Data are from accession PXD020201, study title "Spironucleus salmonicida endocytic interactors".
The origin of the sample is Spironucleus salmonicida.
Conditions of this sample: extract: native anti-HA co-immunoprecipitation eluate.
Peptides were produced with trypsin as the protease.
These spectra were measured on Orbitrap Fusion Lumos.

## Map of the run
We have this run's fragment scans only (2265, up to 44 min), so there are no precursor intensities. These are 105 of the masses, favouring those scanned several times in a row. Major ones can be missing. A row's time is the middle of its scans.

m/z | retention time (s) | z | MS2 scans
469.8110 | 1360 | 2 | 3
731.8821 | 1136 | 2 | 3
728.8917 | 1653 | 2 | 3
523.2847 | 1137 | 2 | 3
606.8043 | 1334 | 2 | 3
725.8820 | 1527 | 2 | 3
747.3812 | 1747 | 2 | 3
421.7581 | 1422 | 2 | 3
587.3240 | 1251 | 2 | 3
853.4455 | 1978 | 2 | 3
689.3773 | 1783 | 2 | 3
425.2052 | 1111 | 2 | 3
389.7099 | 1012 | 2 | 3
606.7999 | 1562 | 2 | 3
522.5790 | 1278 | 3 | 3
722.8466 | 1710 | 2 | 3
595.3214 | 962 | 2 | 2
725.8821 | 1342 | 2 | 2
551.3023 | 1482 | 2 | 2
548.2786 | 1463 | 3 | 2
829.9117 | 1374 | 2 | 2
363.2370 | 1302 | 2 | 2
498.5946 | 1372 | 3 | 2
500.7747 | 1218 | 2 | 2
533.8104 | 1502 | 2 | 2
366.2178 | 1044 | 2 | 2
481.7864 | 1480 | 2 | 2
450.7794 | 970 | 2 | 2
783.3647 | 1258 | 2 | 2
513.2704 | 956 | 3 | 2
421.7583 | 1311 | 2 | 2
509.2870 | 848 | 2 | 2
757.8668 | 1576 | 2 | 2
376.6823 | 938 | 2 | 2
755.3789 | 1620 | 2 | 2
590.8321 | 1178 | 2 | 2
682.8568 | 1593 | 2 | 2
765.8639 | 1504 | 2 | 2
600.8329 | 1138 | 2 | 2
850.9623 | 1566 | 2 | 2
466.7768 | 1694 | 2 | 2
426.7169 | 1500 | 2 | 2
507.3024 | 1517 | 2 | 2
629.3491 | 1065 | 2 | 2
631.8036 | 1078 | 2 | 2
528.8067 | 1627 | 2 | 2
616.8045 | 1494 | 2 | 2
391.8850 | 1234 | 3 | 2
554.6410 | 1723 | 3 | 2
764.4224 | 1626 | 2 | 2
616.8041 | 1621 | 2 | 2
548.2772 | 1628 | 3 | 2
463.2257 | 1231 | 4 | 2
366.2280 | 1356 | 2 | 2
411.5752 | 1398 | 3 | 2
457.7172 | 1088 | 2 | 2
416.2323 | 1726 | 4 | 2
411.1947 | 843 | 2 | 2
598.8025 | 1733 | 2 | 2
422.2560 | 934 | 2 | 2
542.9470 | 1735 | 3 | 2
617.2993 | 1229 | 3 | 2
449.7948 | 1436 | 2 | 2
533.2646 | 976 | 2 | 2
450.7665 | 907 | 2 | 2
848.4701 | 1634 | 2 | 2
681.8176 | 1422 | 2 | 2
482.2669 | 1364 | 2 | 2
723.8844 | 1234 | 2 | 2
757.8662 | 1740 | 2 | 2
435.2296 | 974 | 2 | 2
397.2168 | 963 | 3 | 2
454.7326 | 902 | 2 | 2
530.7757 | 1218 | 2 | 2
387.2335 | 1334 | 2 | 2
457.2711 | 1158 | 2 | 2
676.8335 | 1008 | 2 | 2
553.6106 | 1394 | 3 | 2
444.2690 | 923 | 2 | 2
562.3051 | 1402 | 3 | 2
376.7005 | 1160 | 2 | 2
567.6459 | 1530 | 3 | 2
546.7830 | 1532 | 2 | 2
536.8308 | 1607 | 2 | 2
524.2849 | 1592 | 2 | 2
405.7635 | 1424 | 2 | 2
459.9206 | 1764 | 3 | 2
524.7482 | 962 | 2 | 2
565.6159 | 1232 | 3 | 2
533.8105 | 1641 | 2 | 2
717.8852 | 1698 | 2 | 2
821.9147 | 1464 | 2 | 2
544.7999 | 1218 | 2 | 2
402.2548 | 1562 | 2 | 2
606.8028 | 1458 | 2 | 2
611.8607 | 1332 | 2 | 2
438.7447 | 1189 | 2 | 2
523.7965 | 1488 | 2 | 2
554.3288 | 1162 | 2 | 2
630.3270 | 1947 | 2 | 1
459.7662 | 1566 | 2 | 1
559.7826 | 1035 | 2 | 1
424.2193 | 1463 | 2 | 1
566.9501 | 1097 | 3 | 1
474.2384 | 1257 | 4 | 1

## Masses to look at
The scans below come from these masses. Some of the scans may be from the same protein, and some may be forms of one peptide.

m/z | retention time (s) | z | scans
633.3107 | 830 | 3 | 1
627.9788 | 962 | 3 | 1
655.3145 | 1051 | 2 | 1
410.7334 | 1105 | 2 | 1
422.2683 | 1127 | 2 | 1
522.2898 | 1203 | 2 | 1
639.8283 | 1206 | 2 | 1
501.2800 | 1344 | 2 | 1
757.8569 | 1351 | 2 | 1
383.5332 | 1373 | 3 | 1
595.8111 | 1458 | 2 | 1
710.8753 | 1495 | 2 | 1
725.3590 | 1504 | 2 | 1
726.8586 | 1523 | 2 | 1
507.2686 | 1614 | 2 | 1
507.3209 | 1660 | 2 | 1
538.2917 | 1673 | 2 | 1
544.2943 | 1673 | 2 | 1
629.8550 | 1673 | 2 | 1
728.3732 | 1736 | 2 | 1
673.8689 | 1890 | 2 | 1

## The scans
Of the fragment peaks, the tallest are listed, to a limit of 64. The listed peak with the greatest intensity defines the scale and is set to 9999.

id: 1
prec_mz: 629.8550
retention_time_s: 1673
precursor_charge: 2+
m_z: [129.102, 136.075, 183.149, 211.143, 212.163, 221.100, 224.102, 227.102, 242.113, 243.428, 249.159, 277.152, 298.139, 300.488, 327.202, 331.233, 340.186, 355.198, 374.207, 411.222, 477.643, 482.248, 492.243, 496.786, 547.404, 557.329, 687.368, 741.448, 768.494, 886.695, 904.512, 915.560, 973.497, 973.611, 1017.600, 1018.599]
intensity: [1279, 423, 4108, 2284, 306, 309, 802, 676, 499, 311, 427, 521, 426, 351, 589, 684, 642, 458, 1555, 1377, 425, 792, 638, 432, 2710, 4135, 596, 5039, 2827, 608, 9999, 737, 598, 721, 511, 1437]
Possible identities:
- GSPIYLAPEIAK, probability 0.90
Annotated peaks:
mz,ion
129.102,y1-H2O
136.075,immonium Y
183.149,internal-PI-CO
211.143,internal-PI
224.102,b3-H2O
227.102,internal-PE
242.113,b3
249.159,internal-IY-CO
277.152,internal-IY
298.139,internal-APE
327.202,a4
331.233,y3
340.186,internal-PEI
355.198,b4
374.207,internal-PIY
411.222,internal-LAPE
557.329,y5
741.448,y7
904.512,y8
1017.600,y9

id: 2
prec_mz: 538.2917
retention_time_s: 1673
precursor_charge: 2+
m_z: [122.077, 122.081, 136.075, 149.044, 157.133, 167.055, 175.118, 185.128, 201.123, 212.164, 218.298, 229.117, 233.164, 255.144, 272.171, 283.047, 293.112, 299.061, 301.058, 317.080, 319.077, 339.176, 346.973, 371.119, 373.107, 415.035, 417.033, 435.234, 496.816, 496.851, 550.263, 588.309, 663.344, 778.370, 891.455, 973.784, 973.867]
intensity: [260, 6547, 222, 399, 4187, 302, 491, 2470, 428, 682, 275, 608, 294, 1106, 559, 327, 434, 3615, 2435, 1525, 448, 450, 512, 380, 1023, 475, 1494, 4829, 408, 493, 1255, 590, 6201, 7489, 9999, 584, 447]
Possible identities:
- AIIDLDYPR, probability 0.99
Annotated peaks:
mz,ion
136.075,immonium Y
157.133,a2
175.118,y1
185.128,b2
201.123,internal-ID-CO
229.117,internal-ID
255.144,y2-NH3
272.171,y2
435.234,y3
550.263,y4
663.344,y5
778.370,y6
891.455,y7

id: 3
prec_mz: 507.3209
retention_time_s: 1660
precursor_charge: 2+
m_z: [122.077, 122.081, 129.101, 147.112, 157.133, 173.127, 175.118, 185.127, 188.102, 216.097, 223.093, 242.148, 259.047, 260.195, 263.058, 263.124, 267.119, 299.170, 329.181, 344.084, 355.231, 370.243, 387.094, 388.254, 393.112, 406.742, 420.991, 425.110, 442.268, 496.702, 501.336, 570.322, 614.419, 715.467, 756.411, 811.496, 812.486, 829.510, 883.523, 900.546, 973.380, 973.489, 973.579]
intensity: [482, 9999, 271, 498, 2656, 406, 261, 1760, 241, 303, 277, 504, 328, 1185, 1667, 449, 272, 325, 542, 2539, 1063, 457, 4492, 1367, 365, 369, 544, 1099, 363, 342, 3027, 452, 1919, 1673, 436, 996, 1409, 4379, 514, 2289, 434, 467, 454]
Possible identities:
- LANTLLQLK, probability 0.99
Annotated peaks:
mz,ion
129.101,y1-H2O
147.112,y1
157.133,a2
185.127,b2
188.102,internal-NT-CO
216.097,internal-NT
242.148,internal-LQ
260.195,y2
299.170,b3
329.181,internal-NTL
355.231,internal-LLQ
370.243,y3-H2O
388.254,y3
406.742,y7-NH3++
442.268,y8-NH3++
501.336,y4
614.419,y5
715.467,y6
811.496,y7-H2O
812.486,y7-NH3
829.510,y7
883.523,y8-NH3
900.546,y8

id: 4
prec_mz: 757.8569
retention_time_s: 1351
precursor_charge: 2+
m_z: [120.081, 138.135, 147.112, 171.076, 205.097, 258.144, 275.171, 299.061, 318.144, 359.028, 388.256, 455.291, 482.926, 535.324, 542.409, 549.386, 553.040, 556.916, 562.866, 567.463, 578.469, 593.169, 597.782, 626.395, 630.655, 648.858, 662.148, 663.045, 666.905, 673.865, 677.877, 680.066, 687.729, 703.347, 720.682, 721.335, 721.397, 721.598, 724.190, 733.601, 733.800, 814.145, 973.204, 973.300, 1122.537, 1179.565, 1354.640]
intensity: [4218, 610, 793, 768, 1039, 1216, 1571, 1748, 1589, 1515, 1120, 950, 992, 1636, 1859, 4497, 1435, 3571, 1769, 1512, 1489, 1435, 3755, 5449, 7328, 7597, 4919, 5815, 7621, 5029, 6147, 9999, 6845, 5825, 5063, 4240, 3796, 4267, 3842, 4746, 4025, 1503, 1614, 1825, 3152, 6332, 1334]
Possible identities:
- STFGSDQEQFIQK, probability 0.90
Annotated peaks:
mz,ion
120.081,immonium F
147.112,y1
171.076,b2-H2O
258.144,y2-NH3
275.171,y2
318.144,b3-H2O
388.256,y3
535.324,y4
1122.537,y9
1179.565,y10

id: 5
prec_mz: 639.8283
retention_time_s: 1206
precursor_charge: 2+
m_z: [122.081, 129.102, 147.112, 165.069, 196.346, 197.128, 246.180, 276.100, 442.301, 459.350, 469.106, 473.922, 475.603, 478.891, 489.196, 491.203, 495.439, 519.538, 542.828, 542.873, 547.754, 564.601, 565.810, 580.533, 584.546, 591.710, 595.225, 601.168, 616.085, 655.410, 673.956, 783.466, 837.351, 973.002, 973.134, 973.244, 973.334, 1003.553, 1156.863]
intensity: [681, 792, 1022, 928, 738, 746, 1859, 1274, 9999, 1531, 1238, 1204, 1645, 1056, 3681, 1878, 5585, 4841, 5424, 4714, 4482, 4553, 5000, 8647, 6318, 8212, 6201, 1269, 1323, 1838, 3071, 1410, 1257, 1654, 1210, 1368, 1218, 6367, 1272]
Possible identities:
- M[+15.9949]QGYQNVPVVK, probability 0.99
Annotated peaks:
mz,ion
129.102,y1-H2O
147.112,y1
246.180,y2
276.100,b2
442.301,y4
655.410,y6
783.466,y7
837.351,b7
1003.553,y9

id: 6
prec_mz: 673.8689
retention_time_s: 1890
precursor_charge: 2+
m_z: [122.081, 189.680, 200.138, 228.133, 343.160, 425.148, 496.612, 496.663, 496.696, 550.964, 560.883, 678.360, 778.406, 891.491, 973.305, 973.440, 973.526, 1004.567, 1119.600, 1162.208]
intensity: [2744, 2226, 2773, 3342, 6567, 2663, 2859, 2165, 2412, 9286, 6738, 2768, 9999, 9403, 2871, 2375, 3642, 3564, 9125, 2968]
Possible identities:
- NLDLITPELYR, probability 0.90
Annotated peaks:
mz,ion
200.138,a2
228.133,b2
343.160,b3
778.406,y6
891.491,y7
1004.567,y8
1119.600,y9

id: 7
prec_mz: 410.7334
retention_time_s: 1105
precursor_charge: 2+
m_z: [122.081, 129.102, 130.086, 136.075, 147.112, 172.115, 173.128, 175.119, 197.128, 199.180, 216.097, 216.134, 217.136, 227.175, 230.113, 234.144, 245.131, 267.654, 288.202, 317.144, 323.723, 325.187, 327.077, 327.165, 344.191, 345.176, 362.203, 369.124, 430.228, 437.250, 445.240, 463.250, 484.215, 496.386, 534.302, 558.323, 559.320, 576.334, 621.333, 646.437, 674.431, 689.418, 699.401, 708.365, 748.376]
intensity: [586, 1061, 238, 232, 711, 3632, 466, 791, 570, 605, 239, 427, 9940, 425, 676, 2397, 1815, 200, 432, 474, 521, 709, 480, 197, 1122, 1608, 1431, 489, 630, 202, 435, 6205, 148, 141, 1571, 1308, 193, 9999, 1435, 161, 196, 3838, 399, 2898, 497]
Possible identities:
- MLITQSK, probability 0.99
Annotated peaks:
mz,ion
129.102,y1-H2O
130.086,y1-NH3
147.112,y1
199.180,internal-LI-CO
216.097,internal-QS
216.134,y2-H2O
217.136,a2
227.175,internal-LI
230.113,internal-TQ
234.144,y2
245.131,b2
317.144,internal-TQS
344.191,y3-H2O
345.176,y3-NH3
362.203,y3
430.228,internal-ITQS
445.240,y4-H2O
463.250,y4
558.323,y5-H2O
576.334,y5
689.418,y6

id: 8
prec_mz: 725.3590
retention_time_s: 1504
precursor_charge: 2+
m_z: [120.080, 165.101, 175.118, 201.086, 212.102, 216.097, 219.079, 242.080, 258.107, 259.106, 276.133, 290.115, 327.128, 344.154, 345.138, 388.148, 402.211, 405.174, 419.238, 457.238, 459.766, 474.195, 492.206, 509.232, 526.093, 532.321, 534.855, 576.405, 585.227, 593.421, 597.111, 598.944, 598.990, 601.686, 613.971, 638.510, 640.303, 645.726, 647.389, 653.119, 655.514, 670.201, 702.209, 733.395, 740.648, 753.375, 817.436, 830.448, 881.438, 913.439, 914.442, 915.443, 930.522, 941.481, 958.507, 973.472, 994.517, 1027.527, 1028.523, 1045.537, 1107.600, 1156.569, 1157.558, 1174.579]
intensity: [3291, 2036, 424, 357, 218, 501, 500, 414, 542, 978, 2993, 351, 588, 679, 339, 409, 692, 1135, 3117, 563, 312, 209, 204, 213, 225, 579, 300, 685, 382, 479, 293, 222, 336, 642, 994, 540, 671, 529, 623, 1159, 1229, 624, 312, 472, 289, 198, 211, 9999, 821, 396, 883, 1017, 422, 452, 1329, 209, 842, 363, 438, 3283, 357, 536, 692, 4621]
Possible identities:
- FQESQPNSLPFR, probability 0.99
Annotated peaks:
mz,ion
120.080,immonium F
175.118,y1
212.102,internal-PN
258.107,internal-QE
259.106,b2-NH3
276.133,b2
327.128,internal-QES-H2O
345.138,internal-QES
388.148,b3-NH3
402.211,y3-NH3
405.174,b3
419.238,y3
474.195,b4-H2O
492.206,b4
532.321,y4
733.395,y6
830.448,y7
941.481,y8-NH3
958.507,y8
1027.527,y9-H2O
1028.523,y9-H2O isotope
1045.537,y9
1156.569,y10-H2O
1157.558,y10-NH3
1174.579,y10
Probable co-eluting peptide: TNQLIQAM[+15.9949]SLSTK, charge 2, m/z 725.88; its peaks: b2 216.097, b3 344.154, b4 457.238, y7 753.375, y8 881.438, y9 994.517, y10 1107.600

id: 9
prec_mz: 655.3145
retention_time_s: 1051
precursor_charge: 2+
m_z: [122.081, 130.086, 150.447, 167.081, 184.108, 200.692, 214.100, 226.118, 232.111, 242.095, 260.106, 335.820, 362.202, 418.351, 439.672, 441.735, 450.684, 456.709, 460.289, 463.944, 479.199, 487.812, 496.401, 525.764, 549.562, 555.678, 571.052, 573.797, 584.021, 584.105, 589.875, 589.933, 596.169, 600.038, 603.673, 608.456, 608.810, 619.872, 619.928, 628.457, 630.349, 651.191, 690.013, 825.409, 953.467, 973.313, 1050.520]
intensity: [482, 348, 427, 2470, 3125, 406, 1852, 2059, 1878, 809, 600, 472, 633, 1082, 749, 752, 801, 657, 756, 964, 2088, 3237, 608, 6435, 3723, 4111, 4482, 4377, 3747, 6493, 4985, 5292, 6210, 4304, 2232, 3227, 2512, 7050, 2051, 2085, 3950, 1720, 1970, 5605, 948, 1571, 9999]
Possible identities:
- QMPQSTQFSQK, probability 0.90
Annotated peaks:
mz,ion
130.086,y1-NH3
232.111,a2
242.095,b2-H2O
260.106,b2
362.202,y3
525.764,y9++
825.409,y7
953.467,y8
1050.520,y9

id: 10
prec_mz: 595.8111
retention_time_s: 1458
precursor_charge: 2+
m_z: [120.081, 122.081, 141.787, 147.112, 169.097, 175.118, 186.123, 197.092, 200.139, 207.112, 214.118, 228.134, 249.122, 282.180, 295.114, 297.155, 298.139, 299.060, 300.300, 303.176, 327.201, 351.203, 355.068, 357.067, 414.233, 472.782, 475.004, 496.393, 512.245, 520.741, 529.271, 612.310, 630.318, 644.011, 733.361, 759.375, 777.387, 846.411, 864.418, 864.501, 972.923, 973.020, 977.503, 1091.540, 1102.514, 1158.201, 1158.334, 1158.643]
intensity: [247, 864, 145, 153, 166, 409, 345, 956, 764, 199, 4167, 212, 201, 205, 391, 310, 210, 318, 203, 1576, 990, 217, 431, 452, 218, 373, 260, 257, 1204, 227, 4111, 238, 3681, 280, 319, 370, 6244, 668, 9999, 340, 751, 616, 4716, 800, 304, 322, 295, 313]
Possible identities:
- VNLSFTPEQR, probability 0.99
Annotated peaks:
mz,ion
120.081,immonium F
175.118,y1
186.123,a2
197.092,b2-NH3
200.139,internal-NL-CO
214.118,b2
228.134,internal-NL
249.122,internal-FT
303.176,y2
327.201,b3
414.233,b4
512.245,y4-NH3
529.271,y4
612.310,y5-H2O
630.318,y5
759.375,y6-H2O
777.387,y6
846.411,y7-H2O
864.418,y7
977.503,y8
1091.540,y9

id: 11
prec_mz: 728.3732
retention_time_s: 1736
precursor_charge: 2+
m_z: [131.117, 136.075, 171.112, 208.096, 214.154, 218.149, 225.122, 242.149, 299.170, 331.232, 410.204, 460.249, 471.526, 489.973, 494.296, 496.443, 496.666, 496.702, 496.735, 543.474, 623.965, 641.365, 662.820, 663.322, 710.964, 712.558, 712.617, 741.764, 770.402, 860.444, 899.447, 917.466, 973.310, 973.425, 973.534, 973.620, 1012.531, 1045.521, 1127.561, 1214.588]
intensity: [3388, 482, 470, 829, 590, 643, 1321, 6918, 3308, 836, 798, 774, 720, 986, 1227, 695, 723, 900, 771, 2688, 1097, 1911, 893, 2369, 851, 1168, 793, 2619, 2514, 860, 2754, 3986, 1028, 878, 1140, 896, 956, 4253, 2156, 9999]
Possible identities:
- LQSDIEEFYLAK, probability 0.99
Annotated peaks:
mz,ion
136.075,immonium Y
214.154,a2
218.149,y2
225.122,b2-NH3
242.149,b2
331.232,y3
494.296,y4
641.365,y5
662.820,y11-H2O++
770.402,y6
899.447,y7
1012.531,y8
1127.561,y9
1214.588,y10
Probable co-eluting peptide: GLQLGAGLTADGVER, charge 2, m/z 728.89; its peaks: b2 171.112, b3 299.170, y4 460.249, y8 860.444, y9 917.466, y11 1045.521

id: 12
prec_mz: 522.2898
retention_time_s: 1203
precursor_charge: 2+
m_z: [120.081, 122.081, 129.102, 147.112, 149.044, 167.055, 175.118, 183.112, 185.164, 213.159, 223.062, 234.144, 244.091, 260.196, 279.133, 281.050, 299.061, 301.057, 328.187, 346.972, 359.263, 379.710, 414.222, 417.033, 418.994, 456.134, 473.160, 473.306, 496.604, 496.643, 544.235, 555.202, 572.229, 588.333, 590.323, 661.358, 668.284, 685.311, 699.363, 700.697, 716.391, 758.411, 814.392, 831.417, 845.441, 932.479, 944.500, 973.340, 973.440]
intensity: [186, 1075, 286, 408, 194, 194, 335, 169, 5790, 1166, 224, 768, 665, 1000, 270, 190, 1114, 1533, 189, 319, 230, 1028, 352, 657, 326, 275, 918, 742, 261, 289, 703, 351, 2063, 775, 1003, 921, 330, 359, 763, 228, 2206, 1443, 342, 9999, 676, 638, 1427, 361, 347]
Possible identities:
- VIDQDNVLK, probability 0.99
Annotated peaks:
mz,ion
129.102,y1-H2O
147.112,y1
185.164,a2
213.159,b2
244.091,internal-DQ
260.196,y2
328.187,b3
359.263,y3
473.160,internal-DQDN
473.306,y4
588.333,y5
668.284,b6-NH3
685.311,b6
699.363,y6-NH3
716.391,y6
814.392,y7-NH3
831.417,y7
944.500,y8
Probable co-eluting peptide: LSSPATLNSR, charge 2, m/z 523.28; its peaks: y1 175.118, y5 590.323, y6 661.358, y7 758.411, y8 845.441, y9 932.479

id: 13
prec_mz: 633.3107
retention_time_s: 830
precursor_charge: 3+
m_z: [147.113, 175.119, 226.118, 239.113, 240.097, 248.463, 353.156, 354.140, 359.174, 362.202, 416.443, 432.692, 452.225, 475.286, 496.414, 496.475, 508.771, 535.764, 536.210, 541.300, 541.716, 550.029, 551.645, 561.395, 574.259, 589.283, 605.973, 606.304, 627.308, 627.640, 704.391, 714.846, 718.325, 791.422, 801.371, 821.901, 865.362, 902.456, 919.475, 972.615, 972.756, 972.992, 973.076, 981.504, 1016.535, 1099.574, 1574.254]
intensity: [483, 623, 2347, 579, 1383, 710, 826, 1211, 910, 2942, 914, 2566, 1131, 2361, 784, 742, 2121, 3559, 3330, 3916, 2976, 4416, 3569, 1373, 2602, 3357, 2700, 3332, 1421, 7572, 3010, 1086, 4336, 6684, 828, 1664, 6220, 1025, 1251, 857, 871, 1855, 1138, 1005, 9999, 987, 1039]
Possible identities:
- QQNVHQM[+15.9949]PQSTQISQK, probability 0.99
Annotated peaks:
mz,ion
147.113,y1
226.118,internal-PQ
239.113,b2-H2O
240.097,b2-NH3
353.156,b3-H2O
354.140,b3-NH3
359.174,b6-H2O++
362.202,y3
432.692,b7-H2O++
452.225,b4-H2O
475.286,y4
508.771,y9++
589.283,b5-H2O
627.308,precursor-H2O+++
627.640,precursor-NH3+++
704.391,y6
714.846,y12++
718.325,b6-NH3
791.422,y7
865.362,b7-NH3
902.456,y8-NH3
919.475,y8
1016.535,y9
1099.574,y10-CH4SO

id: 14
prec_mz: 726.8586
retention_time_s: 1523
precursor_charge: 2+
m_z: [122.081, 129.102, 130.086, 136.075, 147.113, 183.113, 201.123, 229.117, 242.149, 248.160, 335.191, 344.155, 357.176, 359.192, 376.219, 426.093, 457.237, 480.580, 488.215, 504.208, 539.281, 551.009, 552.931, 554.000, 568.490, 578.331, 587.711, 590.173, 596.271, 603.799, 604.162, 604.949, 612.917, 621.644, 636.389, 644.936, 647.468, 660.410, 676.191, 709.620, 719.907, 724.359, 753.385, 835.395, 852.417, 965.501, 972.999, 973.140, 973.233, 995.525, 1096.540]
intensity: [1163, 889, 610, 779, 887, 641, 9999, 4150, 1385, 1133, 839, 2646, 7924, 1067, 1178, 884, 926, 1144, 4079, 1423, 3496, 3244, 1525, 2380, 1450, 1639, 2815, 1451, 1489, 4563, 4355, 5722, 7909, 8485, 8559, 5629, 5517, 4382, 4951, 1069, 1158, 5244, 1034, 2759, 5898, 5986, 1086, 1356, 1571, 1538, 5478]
Possible identities:
- DLQMLQNAYQTK, probability 0.99
Annotated peaks:
mz,ion
129.102,y1-H2O
130.086,y1-NH3
136.075,immonium Y
147.113,y1
201.123,a2
229.117,b2
242.149,internal-LQ
248.160,y2
357.176,b3
359.192,y3-NH3
376.219,y3
488.215,b4
539.281,y4
603.799,y10-H2O++
724.359,y6
835.395,y7-NH3
852.417,y7
965.501,y8
1096.540,y9

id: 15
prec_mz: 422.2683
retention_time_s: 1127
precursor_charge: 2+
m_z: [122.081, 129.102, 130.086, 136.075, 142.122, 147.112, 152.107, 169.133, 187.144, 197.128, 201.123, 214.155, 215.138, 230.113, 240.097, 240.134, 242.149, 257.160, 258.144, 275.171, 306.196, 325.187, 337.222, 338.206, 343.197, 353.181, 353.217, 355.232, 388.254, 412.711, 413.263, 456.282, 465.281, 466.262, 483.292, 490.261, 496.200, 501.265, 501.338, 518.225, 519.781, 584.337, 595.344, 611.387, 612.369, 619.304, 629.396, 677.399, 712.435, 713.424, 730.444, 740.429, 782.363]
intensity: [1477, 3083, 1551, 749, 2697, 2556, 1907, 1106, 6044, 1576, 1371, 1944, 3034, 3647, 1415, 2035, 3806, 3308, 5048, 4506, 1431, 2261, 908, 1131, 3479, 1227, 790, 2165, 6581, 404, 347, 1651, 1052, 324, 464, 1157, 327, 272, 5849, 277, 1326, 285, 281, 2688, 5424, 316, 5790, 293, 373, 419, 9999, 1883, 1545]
Possible identities:
- LTQIIQK, probability 0.99
Annotated peaks:
mz,ion
129.102,y1-H2O
130.086,y1-NH3
147.112,y1
187.144,a2
197.128,b2-H2O
214.155,internal-QI-CO
215.138,b2
230.113,internal-TQ
242.149,internal-QI
257.160,y2-H2O
258.144,y2-NH3
275.171,y2
325.187,b3-H2O
343.197,b3
355.232,internal-QII
388.254,y3
413.263,precursor-H2O++
456.282,b4
483.292,internal-QIIQ
501.338,y4
612.369,y5-NH3
629.396,y5
712.435,y6-H2O
713.424,y6-NH3
730.444,y6

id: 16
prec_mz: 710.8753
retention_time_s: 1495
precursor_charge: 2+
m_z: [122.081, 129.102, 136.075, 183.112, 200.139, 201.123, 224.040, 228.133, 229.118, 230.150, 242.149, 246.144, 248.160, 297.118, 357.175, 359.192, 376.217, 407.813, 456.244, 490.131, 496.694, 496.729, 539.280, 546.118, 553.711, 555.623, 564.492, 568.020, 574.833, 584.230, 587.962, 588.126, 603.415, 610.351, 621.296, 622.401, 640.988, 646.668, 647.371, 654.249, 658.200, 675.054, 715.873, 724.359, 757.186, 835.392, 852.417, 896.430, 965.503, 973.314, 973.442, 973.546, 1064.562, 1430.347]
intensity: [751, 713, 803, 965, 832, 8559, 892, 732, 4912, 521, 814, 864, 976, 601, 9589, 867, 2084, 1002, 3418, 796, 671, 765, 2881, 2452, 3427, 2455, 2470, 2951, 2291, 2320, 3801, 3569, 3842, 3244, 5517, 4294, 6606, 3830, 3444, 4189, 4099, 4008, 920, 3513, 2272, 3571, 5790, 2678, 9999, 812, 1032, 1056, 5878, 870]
Possible identities:
- DLQVLQNAYQTK, probability 0.99
Annotated peaks:
mz,ion
129.102,y1-H2O
136.075,immonium Y
200.139,internal-QV-CO
201.123,a2
228.133,internal-QV
229.118,b2
230.150,y2-H2O
242.149,internal-LQ
248.160,y2
357.175,b3
359.192,y3-NH3
376.217,y3
456.244,b4
539.280,y4
724.359,y6
835.392,y7-NH3
852.417,y7
965.503,y8
1064.562,y9

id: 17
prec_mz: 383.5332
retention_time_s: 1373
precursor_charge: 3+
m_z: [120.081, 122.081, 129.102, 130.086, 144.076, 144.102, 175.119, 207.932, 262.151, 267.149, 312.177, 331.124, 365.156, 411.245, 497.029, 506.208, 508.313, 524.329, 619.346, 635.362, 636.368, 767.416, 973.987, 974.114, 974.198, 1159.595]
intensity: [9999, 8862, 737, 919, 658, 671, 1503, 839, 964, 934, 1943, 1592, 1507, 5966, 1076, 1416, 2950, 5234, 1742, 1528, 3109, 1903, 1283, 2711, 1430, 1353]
Possible identities:
- FFSDQIVHR, probability 0.99
Annotated peaks:
mz,ion
120.081,immonium F
175.119,y1
267.149,a2
312.177,y2
331.124,internal-SDQ
411.245,y3
524.329,y4
635.362,y5-NH3
767.416,y6

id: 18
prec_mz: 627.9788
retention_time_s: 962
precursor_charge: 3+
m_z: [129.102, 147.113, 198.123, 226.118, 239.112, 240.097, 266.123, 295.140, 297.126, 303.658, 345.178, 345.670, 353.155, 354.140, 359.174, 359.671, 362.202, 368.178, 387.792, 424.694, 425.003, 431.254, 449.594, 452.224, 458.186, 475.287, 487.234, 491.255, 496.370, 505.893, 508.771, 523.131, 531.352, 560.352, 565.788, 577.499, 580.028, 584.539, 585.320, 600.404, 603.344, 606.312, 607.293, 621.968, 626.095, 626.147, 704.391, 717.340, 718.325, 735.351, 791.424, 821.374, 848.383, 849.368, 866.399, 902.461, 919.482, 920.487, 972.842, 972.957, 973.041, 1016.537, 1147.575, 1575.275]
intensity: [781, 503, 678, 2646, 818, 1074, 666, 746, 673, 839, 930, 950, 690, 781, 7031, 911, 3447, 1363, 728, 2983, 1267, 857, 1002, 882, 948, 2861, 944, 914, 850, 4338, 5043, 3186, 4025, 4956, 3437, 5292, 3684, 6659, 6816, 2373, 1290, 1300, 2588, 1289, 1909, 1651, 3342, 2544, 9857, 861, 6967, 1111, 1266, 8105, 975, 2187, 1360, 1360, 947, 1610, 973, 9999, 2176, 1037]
Against scan 13, this peptide measures about 16.00 Da lighter. Shared peaks include scan 13's y1, y3, y4, y6, y7, y8, y9 and y9++.
Possible identities:
- QQNVHQMPQSTQISQK, probability 0.99
Annotated peaks:
mz,ion
129.102,y1-H2O
147.113,y1
198.123,internal-PQ-CO
226.118,internal-PQ
239.112,b2-H2O
240.097,b2-NH3
266.123,internal-HQ
345.178,y3-NH3
353.155,b3-H2O
354.140,b3-NH3
359.174,b6-H2O++
362.202,y3
368.178,b6++
424.694,b7-H2O++
452.224,b4-H2O
475.287,y4
508.771,y9++
603.344,y5
607.293,b5
704.391,y6
717.340,b6-H2O
718.325,b6-NH3
735.351,b6
791.424,y7
848.383,b7-H2O
849.368,b7-NH3
866.399,b7
902.461,y8-NH3
919.482,y8
920.487,y8 isotope
1016.537,y9
1147.575,y10

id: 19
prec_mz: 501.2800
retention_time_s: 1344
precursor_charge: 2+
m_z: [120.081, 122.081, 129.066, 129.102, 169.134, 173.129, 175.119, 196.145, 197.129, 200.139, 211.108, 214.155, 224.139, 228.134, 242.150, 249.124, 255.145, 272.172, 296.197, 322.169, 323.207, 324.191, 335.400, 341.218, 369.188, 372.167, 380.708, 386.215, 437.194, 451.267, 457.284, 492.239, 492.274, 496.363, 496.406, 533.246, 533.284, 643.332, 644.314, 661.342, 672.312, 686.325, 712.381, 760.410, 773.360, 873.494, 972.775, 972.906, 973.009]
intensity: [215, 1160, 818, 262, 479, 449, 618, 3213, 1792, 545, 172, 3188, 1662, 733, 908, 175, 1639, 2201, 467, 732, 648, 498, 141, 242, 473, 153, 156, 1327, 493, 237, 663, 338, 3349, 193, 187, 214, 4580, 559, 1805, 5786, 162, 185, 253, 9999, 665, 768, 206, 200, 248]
Possible identities:
- QIVQFNPR, probability 0.99
Annotated peaks:
mz,ion
120.081,immonium F
175.119,y1
200.139,internal-VQ-CO
214.155,a2
224.139,b2-H2O
228.134,internal-VQ
242.150,b2
255.145,y2-NH3
272.172,y2
323.207,b3-H2O
324.191,b3-NH3
341.218,b3
369.188,y3-NH3
380.708,y6++
386.215,y3
451.267,b4-H2O
492.274,precursor-H2O++
533.284,y4
644.314,y5-NH3
661.342,y5
712.381,b6-H2O
760.410,y6
873.494,y7

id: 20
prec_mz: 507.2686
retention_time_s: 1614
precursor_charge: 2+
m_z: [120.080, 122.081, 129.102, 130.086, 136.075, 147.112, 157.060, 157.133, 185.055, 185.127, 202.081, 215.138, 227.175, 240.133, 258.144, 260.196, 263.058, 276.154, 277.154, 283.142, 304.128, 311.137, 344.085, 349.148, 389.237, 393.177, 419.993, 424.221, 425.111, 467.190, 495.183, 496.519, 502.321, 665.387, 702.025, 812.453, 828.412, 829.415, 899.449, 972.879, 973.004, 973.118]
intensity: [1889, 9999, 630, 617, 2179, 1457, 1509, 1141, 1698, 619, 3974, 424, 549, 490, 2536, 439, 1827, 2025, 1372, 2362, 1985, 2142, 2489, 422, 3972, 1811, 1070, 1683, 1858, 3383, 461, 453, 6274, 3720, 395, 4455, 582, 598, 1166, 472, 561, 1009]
Possible identities:
- SNFYLLEK, probability 0.99
Annotated peaks:
mz,ion
120.080,immonium F
129.102,y1-H2O
130.086,y1-NH3
136.075,immonium Y
147.112,y1
185.055,b2-NH3
202.081,b2
227.175,internal-LL
258.144,y2-H2O
276.154,y2
277.154,internal-YL
283.142,internal-FY-CO
311.137,internal-FY
349.148,b3
389.237,y3
424.221,internal-FYL
495.183,b4-NH3
502.321,y4
665.387,y5
812.453,y6

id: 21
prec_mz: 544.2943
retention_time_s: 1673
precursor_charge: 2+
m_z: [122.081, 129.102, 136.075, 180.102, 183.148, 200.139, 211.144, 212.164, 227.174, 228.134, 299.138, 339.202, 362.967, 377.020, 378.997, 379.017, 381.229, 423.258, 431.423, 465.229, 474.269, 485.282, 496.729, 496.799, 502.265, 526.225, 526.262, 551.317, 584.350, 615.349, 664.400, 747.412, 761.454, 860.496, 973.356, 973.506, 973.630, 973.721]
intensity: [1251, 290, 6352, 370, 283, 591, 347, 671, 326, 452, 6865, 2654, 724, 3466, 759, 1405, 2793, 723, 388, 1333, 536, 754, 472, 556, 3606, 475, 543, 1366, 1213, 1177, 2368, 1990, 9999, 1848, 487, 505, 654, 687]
Possible identities:
- YYPLQYIK, probability 0.99
Annotated peaks:
mz,ion
129.102,y1-H2O
136.075,immonium Y
183.148,internal-PL-CO
211.144,internal-PL
299.138,a2
339.202,internal-PLQ
381.229,y6++
423.258,y3
502.265,internal-YPLQ
551.317,y4
615.349,internal-PLQYI
664.400,y5
761.454,y6

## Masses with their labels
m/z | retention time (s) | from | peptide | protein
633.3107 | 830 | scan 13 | QQNVHQM[+15.9949]PQSTQISQK | Uncharacterized protein (A0A9P8S0D0)
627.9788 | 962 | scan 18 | QQNVHQMPQSTQISQK | Uncharacterized protein (A0A9P8S0D0)
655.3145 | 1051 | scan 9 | QMPQSTQFSQK | a variant or close relative of Uncharacterized protein (A0A9P8S0D0)
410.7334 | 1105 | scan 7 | MLITQSK | Uncharacterized protein (A0A9P8S0D0)
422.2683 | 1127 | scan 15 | LTQIIQK | Uncharacterized protein (A0A9P8S0D0)
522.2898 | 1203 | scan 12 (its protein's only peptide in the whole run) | VIDQDNVLK | Serine/threonine-protein phosphatase (V6LJP9) (rests on one peptide)
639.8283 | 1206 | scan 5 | M[+15.9949]QGYQNVPVVK | non-specific serine/threonine protein kinase (V6LRI8)
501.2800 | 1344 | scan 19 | QIVQFNPR | a variant or close relative of Uncharacterized protein (A0A9P8S0D0)
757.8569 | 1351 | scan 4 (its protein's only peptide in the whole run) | STFGSDQEQFIQK | Uncharacterized protein (V6LIY6) (rests on one peptide)
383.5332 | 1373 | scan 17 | FFSDQIVHR | Uncharacterized protein (A0A9P8S0D0)
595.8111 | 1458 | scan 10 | VNLSFTPEQR | Uncharacterized protein (A0A9P8S0D0)
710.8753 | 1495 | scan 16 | DLQVLQNAYQTK | a variant or close relative of Uncharacterized protein (A0A9P8S0D0)
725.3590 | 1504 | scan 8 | FQESQPNSLPFR | Uncharacterized protein (A0A9P8S0D0)
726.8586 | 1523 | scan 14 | DLQMLQNAYQTK | Uncharacterized protein (A0A9P8S0D0)
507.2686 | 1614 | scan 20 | SNFYLLEK | Uncharacterized protein (A0A9P8S0D0)
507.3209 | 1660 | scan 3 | LANTLLQLK | Uncharacterized protein (A0A9P8S0D0)
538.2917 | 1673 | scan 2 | AIIDLDYPR | Uncharacterized protein (A0A9P8S0D0)
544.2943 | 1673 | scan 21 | YYPLQYIK | Uncharacterized protein (A0A9P8S0D0)
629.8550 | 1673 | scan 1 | GSPIYLAPEIAK | non-specific serine/threonine protein kinase (V6LRI8)
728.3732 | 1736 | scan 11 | LQSDIEEFYLAK | Uncharacterized protein (A0A9P8S0D0)
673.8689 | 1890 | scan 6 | NLDLITPELYR | non-specific serine/threonine protein kinase (V6LRI8)

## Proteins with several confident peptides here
- Scans 1, 5 and 6: 3 peptides of non-specific serine/threonine protein kinase (SS50377_13698, V6LRI8). These scans cover residues 161-172, 695-705 and 1787-1797 of its 1804 residues.
- Scans 2, 3, 7, 8, 9, 10, 11, 13, 14, 15, 16, 17, 18, 19, 20 and 21: 15 peptides of Uncharacterized protein (SS50377_21574, A0A9P8S0D0) or of its close relatives.